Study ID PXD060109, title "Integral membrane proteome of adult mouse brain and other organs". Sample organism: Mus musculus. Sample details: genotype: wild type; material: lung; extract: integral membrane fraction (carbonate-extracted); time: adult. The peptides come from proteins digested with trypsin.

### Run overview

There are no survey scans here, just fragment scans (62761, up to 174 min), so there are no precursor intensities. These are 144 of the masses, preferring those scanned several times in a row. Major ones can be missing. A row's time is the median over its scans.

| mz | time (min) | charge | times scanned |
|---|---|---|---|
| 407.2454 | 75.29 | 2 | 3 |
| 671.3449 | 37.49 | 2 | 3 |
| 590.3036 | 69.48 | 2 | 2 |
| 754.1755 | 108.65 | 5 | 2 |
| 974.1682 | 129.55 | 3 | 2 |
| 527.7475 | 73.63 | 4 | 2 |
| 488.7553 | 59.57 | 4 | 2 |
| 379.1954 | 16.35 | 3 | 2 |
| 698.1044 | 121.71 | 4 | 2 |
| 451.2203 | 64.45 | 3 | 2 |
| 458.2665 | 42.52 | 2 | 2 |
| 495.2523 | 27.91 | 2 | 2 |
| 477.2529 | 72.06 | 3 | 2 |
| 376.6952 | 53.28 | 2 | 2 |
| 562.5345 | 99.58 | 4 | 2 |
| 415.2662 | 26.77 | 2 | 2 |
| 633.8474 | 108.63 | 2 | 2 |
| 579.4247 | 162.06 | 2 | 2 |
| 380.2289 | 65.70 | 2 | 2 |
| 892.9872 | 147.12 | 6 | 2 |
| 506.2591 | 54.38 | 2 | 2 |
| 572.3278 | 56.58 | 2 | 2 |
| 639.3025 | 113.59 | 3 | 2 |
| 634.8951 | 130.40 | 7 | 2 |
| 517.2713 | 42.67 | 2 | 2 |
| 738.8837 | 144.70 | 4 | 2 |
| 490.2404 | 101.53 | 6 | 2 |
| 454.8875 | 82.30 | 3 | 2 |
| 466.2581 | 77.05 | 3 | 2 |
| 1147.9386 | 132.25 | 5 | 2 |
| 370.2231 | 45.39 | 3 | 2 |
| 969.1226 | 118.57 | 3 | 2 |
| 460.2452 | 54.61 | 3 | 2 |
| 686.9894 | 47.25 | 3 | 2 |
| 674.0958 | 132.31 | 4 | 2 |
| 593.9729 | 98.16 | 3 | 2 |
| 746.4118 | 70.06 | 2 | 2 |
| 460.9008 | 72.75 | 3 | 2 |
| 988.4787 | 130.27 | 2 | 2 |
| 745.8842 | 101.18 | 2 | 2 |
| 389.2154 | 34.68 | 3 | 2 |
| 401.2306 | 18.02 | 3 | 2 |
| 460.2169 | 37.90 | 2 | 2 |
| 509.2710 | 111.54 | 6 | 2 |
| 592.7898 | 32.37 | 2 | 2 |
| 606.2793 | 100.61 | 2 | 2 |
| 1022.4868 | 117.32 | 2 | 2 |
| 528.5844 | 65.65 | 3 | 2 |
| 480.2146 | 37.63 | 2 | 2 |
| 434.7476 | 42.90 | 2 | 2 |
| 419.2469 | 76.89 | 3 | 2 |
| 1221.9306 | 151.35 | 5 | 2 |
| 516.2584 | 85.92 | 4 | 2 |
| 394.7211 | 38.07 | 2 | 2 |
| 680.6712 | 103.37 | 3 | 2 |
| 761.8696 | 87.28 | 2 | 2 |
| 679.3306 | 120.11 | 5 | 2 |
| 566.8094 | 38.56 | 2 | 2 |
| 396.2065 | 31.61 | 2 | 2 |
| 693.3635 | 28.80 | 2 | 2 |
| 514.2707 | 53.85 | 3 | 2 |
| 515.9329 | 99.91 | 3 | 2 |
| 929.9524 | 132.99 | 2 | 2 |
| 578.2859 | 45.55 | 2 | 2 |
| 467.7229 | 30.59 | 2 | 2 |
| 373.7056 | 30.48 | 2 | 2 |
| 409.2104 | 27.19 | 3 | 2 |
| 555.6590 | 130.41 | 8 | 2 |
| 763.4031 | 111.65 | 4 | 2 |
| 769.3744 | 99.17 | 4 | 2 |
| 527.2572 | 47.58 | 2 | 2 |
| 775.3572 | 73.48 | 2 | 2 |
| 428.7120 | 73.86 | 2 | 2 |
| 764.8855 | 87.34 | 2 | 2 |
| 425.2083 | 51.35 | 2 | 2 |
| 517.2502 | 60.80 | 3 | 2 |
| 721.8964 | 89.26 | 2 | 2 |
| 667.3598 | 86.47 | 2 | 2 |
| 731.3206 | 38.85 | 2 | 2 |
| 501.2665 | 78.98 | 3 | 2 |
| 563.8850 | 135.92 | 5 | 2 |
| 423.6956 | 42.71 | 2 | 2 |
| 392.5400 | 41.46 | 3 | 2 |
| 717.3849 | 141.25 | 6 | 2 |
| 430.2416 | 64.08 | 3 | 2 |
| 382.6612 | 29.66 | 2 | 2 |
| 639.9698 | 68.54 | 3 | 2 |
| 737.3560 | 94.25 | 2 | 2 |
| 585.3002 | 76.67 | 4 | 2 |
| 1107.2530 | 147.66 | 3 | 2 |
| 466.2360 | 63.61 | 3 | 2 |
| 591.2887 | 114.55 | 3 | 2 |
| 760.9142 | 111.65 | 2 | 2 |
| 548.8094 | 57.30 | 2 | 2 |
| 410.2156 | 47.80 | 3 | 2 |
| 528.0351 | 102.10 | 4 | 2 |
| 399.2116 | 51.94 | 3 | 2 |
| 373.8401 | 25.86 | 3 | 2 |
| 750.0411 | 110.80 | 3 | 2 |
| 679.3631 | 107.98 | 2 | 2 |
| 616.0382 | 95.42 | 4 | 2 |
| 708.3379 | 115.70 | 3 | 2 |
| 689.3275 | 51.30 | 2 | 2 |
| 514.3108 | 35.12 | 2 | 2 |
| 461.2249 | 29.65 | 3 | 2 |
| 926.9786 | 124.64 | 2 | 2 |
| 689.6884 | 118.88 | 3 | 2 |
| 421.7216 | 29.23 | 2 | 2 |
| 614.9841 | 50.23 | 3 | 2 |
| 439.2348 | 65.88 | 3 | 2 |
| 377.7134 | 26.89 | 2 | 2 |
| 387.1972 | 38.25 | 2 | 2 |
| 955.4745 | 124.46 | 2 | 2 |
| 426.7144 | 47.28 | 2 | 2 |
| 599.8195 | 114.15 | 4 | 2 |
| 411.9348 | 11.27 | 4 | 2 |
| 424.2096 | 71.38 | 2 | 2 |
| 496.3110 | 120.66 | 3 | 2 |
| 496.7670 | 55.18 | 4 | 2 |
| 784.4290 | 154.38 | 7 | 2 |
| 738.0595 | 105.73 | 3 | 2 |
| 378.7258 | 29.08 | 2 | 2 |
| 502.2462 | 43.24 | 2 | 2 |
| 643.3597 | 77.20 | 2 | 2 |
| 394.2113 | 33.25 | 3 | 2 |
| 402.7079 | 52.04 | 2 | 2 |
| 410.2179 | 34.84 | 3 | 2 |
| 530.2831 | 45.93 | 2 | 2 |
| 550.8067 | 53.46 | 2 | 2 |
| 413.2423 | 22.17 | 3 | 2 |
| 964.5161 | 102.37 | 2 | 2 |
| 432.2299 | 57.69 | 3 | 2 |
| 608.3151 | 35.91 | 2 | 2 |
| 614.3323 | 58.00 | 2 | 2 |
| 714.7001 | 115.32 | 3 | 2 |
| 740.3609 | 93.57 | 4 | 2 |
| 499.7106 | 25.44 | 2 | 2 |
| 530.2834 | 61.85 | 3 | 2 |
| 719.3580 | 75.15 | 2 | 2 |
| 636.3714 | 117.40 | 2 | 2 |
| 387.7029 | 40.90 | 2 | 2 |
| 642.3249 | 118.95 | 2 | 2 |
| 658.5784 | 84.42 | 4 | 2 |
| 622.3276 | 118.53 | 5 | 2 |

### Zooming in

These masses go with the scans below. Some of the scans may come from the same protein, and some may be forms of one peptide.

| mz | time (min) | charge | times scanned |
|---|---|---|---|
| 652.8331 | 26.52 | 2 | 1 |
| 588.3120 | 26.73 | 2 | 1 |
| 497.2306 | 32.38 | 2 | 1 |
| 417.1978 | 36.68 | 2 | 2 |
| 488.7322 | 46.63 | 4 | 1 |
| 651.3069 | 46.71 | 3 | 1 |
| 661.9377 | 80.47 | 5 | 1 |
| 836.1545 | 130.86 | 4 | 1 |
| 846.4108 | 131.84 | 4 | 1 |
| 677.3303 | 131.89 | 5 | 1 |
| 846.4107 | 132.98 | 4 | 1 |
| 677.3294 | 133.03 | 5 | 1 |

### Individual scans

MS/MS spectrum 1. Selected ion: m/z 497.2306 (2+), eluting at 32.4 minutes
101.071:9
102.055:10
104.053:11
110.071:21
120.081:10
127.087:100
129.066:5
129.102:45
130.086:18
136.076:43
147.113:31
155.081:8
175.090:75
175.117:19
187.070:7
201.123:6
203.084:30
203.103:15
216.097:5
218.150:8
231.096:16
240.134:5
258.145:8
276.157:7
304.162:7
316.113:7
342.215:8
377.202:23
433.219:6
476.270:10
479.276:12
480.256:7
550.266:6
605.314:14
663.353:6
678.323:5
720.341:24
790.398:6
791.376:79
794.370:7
Candidate sequences:
1. AMADEVTEK (secure)
From: Caveolin-1 (Cav1, P49817)
Marked peaks:
- y7, 791.376
- a2, 175.090
- y1-H2O, 129.102
- y1, 147.113
- b2, 203.084
- y6, 720.341
- y3, 377.202
- y1-NH3, 130.086
- internal TE, 231.096
- internal TE-CO, 203.103
- y5, 605.314
- imm(M), 104.053
- y4, 476.270
- imm(E), 102.055
- y2-H2O, 258.145
- internal ADE, 316.113
- y2, 276.157
- internal AD, 187.070
- internal VT, 201.123

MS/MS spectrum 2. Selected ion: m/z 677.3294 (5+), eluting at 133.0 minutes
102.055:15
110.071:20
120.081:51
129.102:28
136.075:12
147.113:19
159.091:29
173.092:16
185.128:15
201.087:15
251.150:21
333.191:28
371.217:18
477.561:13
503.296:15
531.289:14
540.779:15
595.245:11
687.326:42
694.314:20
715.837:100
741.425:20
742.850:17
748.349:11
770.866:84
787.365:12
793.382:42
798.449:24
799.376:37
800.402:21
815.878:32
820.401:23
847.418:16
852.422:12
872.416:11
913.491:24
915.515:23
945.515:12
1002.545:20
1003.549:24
Candidate sequences:
1. HLNDDVVKIDFEDVIAEPEGTH(cam)SFDGIWK (outside chance)
From: Caveolin-1 (Cav1, P49817), if the peptide is right
Marked peaks:
- y12 2+, 715.837
- b13 2+, 770.866
- imm(F), 120.081
- b7, 793.382
- y14 2+, 815.878
- imm(W), 159.091
- y1-H2O, 129.102
- y2, 333.191
- b14 2+, 820.401
- b2, 251.150
- b6, 694.314
- imm(H), 110.071
- y1, 147.113
- internal AE-CO, 173.092
- imm(E), 102.055
- internal IA, 185.128
- internal AE, 201.087
- y4, 503.296
- y12 3+, 477.561
- y7, 852.422
- y15 2+, 872.416
- b5, 595.245

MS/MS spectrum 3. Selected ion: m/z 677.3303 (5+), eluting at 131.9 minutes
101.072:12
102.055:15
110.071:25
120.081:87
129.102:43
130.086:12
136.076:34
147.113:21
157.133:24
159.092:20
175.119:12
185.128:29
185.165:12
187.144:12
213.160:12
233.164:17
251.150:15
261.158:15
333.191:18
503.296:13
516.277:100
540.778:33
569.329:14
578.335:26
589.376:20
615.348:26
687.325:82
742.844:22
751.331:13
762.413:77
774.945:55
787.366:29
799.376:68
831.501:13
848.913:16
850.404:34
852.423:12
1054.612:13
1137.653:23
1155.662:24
Candidate sequences:
1. HLND(cam)DVVKIDFEDVIAEPEGTHSFDGIWK (outside chance)
2. HLNDD(cam)VVKIDFEDVIAEPEGTHSFDGIWK (outside chance)
The doubt is over which residue is modified.
From: Caveolin-1 (Cav1, P49817), if the peptide is right
Marked peaks, taking the likeliest candidate:
- imm(F), 120.081
- y12 2+, 687.325
- b13 2+, 799.376
- y1-H2O, 129.102
- b7, 850.404
- internal IA, 185.128
- y14 2+, 787.366
- imm(H), 110.071
- internal IA-CO, 157.133
- y13-H2O 2+, 742.844
- y1, 147.113
- imm(W), 159.092
- y2, 333.191
- b14 2+, 848.913
- imm(E), 102.055
- b2, 251.150
- b6, 751.331
- y4, 503.296
- y7, 852.423
- y1-NH3, 130.086
- internal VI-CO, 185.165
- internal VI, 213.160

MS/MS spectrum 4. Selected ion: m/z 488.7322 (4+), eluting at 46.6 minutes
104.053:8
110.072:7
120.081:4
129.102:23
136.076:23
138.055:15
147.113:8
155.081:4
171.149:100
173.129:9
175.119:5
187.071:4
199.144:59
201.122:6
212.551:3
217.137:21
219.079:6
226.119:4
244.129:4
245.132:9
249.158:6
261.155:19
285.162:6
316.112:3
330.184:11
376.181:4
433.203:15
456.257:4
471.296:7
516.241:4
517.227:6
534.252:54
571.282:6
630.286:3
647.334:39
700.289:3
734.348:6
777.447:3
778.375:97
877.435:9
Candidate sequences:
1. AM(ox)ADEVTEKQVYDAHTK (probable)
From: Caveolin-1 (Cav1, P49817)
Marked peaks:
- y1-H2O, 129.102
- imm(Y), 136.076
- y1, 147.113
- imm(M), 104.053
- imm(H), 110.072
- y6, 734.348
- y5, 571.282
- b2, 219.079
- y4, 456.257
- b2-CH4SO, 155.081
- b3-CH4SO, 226.119

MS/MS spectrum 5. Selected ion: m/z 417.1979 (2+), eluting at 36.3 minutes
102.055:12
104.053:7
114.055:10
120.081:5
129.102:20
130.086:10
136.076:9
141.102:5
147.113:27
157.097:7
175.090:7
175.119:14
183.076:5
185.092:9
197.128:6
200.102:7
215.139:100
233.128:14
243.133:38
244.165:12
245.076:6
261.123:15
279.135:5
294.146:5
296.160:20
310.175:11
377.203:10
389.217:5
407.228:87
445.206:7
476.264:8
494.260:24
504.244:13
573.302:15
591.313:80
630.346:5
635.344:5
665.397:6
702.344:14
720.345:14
Compared with scan 1, the neutral mass is about 160.07 Da lighter. Recurring here: that scan's y1, y3 and y6.
Candidate sequences:
1. (ac)-ADEVTEK (probable)
From: Caveolin-1 (Cav1, P49817)
Marked peaks:
- y1, 147.113
- y1-H2O, 129.102
- y6, 720.345
- imm(E), 102.055
- y1-NH3, 130.086
- b1, 114.055
- y3, 377.203

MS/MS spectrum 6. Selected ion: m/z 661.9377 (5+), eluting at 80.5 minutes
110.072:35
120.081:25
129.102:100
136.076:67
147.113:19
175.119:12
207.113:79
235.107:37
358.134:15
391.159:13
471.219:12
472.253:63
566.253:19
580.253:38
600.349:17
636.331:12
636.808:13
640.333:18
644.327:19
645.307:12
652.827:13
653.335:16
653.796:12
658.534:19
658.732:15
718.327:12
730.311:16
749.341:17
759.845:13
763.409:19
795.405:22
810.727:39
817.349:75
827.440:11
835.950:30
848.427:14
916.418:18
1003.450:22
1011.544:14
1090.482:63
Candidate sequences:
1. (ac)-SGGKYVDSEGHLYTVPIREQGNIYKPNNK (probable)
From: Caveolin-1 (Cav1, P49817)
Marked peaks:
- y1-H2O, 129.102
- imm(Y), 136.076
- y4, 472.253
- b22 3+, 810.727
- b11 2+, 580.253
- imm(H), 110.072
- y14 2+, 835.950
- p-NH3 5+, 658.534
- y11-NH3 2+, 644.327
- y1, 147.113
- y6, 763.409
- b7, 749.341
- y5, 600.349
- y11 2+ M+1, 653.335
- p-NH3 5+ M+1, 658.732
- b23 3+, 848.427
- b14-H2O 2+, 759.845
- y11 2+, 652.827
- b12 2+, 636.808
- b13 2+, 718.327
- y14-NH3 2+, 827.440
Looks chimeric with: SFSSVSMQLSHD/2 at m/z 662.80, with b2 235.107, y3 358.134, y4 471.219, y7 817.349, y8 916.418, y9 1003.450, y10 1090.482

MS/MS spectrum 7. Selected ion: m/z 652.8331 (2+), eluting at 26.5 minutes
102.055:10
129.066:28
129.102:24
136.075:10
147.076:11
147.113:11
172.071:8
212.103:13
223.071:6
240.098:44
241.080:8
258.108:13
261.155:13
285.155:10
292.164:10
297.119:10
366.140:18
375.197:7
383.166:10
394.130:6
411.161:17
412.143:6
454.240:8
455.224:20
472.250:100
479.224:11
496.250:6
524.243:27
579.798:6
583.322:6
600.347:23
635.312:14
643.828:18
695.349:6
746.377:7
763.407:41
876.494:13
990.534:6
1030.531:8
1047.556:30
Against scan 6, this peptide measures about 2001.00 Da lighter. Recurring here: scan 6's y1, y4, y5 and y6.
Candidate sequences:
1. EQGNIYKPNNK (secure)
From: Caveolin-1 (Cav1, P49817)
Marked peaks:
- y4, 472.250
- b2-H2O, 240.098
- y6, 763.407
- y9, 1047.556
- b5-H2O, 524.243
- y1-H2O, 129.102
- y5, 600.347
- y4-NH3, 455.224
- p-H2O 2+, 643.828
- b4-H2O, 411.161
- y7, 876.494
- internal PN, 212.103
- y2, 261.155
- b2, 258.108
- y1, 147.113
- y5-NH3 2+, 292.164
- internal GNI, 285.155
- a1, 102.055
- b3-H2O, 297.119
- imm(Y), 136.075
- y9-NH3, 1030.531
- b2-NH3, 241.080
- internal GN, 172.071
- y4-H2O, 454.240
- y6-NH3, 746.377
- y3, 375.197
- b4-NH3, 412.143
- y8, 990.534
- y5-NH3, 583.322
- y10-NH3 2+, 579.798

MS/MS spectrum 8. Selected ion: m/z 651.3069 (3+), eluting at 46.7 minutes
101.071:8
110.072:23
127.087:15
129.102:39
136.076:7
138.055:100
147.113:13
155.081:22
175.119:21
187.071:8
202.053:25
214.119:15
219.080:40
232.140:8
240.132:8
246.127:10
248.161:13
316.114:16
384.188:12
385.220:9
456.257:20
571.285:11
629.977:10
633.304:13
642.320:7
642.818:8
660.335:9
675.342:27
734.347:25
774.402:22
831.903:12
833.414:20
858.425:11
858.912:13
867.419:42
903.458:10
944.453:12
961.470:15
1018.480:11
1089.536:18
Same neutral mass as scan 4, at another charge and at about the same time. The peaks in common include scan 4's b2, y1, y4, y5 and y6.
Candidate sequences:
1. AM(ox)ADEVTEKQVYDAHTK (secure)
From: Caveolin-1 (Cav1, P49817)
Marked peaks:
- y15 2+, 867.419
- b2, 219.080
- y1-H2O, 129.102
- y6, 734.347
- imm(H), 110.072
- b2-CH4SO, 155.081
- y4, 456.257
- y7, 833.414
- internal ADE, 316.114
- y8, 961.470
- y2, 248.161
- y15-NH3 2+, 858.912
- y1, 147.113
- y14 2+, 831.903
- y8-NH3, 944.453
- y5, 571.285
- y15-H2O 2+, 858.425
- p-CH4SO 3+, 629.977
- y11 2+, 660.335
- y3, 385.220
- internal AD, 187.071
- imm(Q), 101.071
- imm(Y), 136.076

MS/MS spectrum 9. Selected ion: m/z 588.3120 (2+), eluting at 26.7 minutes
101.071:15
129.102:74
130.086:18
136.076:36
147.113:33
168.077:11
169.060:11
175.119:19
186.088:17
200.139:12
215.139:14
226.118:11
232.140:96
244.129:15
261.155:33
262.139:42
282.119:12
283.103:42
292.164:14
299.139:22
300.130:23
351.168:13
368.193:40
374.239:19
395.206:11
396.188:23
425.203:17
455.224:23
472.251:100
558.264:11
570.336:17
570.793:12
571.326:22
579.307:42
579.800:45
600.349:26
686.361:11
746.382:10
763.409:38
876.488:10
Against scan 7, the neutral mass is about 129.04 Da lighter. The peaks in common include that scan's y1, y2, y4, y5, y6 and y7.
Candidate sequences:
1. QGNIYKPNNK (secure)
From: Caveolin-1 (Cav1, P49817)
Marked peaks:
- y4, 472.251
- y1-H2O, 129.102
- p-NH3 2+, 579.800
- b3-NH3, 283.103
- p-H2O 2+, 579.307
- y6, 763.409
- imm(Y), 136.076
- y2, 261.155
- y1, 147.113
- y5, 600.349
- y4-NH3, 455.224
- b4-NH3, 396.188
- b3, 300.130
- y1-NH3, 130.086
- b2, 186.088
- y2-NH3, 244.129
- a1, 101.071
- y5-NH3 2+, 292.164
- b3-H2O, 282.119
- b2-H2O, 168.077
- b2-NH3, 169.060
- b4-H2O, 395.206
- b6-H2O, 686.361
- b5-H2O, 558.264
- y7, 876.488
- y6-NH3, 746.382

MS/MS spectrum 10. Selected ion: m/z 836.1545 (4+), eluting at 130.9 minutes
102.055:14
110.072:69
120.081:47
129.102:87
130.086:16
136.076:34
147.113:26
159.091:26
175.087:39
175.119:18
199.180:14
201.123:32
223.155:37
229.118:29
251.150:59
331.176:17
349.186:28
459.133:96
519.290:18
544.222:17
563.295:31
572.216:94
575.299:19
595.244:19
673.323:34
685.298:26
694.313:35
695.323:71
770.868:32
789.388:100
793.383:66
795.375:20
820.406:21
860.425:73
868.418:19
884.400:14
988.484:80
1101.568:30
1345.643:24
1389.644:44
Candidate sequences:
1. HLNDDVVKIDFEDVIAEPEGTHSFDGIW(ox)K (uncertain)
From: Caveolin-1 (Cav1, P49817), if the peptide is right
Marked peaks:
- y1-H2O, 129.102
- y12 2+, 695.323
- imm(H), 110.072
- b7, 793.383
- b2, 251.150
- imm(F), 120.081
- y12, 1389.644
- a2, 223.155
- b6, 694.313
- b13 2+, 770.868
- internal ID-CO, 201.123
- internal ID, 229.118
- y2, 349.186
- imm(W), 159.091
- y1, 147.113
- b24-H2O 2+, 1345.643
- b14 2+, 820.406
- y14 2+, 795.375
- y7, 868.418
- b5, 595.244
- b10 2+, 575.299
- y4, 519.290
- y2-H2O, 331.176
- y1-NH3, 130.086
- imm(E), 102.055

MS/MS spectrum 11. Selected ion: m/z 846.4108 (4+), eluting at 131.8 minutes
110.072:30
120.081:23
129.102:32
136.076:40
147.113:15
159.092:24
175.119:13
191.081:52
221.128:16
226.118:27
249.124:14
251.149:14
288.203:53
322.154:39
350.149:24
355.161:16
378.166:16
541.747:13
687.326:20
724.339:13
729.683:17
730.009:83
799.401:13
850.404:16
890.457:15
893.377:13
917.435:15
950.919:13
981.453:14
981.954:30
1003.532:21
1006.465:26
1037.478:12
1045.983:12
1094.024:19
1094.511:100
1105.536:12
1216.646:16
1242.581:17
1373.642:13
Candidate sequences:
1. HLND(cam)DVVKIDFEDVIAEPEGTHSFDGIWK (outside chance)
2. HLNDD(cam)VVKIDFEDVIAEPEGTHSFDGIWK (outside chance)
The doubt is over which residue is modified.
From: Caveolin-1 (Cav1, P49817), if the peptide is right
Marked peaks, taking the likeliest candidate:
- y1-H2O, 129.102
- imm(H), 110.072
- y18-H2O 2+, 1006.465
- imm(W), 159.092
- imm(F), 120.081
- y12 2+, 687.326
- b7, 850.404
- y1, 147.113
- b2, 251.149
- y12, 1373.642

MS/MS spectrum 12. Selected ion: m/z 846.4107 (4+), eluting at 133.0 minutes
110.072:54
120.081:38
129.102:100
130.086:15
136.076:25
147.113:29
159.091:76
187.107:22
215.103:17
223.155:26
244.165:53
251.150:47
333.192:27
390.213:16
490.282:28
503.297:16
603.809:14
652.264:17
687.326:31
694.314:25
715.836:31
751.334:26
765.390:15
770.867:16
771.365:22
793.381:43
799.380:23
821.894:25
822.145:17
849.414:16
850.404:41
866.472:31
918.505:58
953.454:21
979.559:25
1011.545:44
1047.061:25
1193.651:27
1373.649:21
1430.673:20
Candidate sequences:
1. HLND(cam)DVVKIDFEDVIAEPEGTHSFDGIWK (outside chance)
2. HLNDD(cam)VVKIDFEDVIAEPEGTHSFDGIWK (outside chance)
The doubt is over which residue is modified.
From: Caveolin-1 (Cav1, P49817), if the peptide is right
Marked peaks, taking the likeliest candidate:
- y1-H2O, 129.102
- imm(W), 159.091
- imm(H), 110.072
- b2, 251.150
- b7, 850.404
- imm(F), 120.081
- y12 2+, 687.326
- y1, 147.113
- y2, 333.192
- b6, 751.334
- a2, 223.155
- b13 2+, 799.380
- internal DV-CO, 187.107
- y12, 1373.649
- internal DV, 215.103
- b5, 652.264
- y4, 503.297
- y6, 765.390
- y1-NH3, 130.086
- b10 2+, 603.809

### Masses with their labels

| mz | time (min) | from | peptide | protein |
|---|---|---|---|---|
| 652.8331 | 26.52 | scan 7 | EQGNIYKPNNK | Cav1 |
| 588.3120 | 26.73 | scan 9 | QGNIYKPNNK | Cav1 |
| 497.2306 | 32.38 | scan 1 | AMADEVTEK | Cav1 |
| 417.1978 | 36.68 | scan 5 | (ac)-ADEVTEK | Cav1 |
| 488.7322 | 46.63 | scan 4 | AM(ox)ADEVTEKQVYDAHTK | Cav1 |
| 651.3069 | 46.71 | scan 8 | AM(ox)ADEVTEKQVYDAHTK | Cav1 |
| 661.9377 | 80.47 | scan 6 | (ac)-SGGKYVDSEGHLYTVPIREQGNIYKPNNK | Cav1 |
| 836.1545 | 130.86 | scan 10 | HLNDDVVKIDFEDVIAEPEGTHSFDGIW(ox)K (only a guess) | Cav1, if the peptide is right |
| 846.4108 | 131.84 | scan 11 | HLND(cam)DVVKIDFEDVIAEPEGTHSFDGIWK (only a guess) | Cav1, if the peptide is right |
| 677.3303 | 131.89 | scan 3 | HLND(cam)DVVKIDFEDVIAEPEGTHSFDGIWK (only a guess) | Cav1, if the peptide is right |
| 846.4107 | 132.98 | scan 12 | HLND(cam)DVVKIDFEDVIAEPEGTHSFDGIWK (only a guess) | Cav1, if the peptide is right |
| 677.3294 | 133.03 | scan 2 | HLNDDVVKIDFEDVIAEPEGTH(cam)SFDGIWK (only a guess) | Cav1, if the peptide is right |

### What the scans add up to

- Scans 1, 4, 5, 6, 7, 8 and 9: 6 peptides of Caveolin-1 (Cav1, P49817). These scans cover residues 2-47 of its 178 residues. Scans 2, 3, 10, 11 and 12 may belong here too.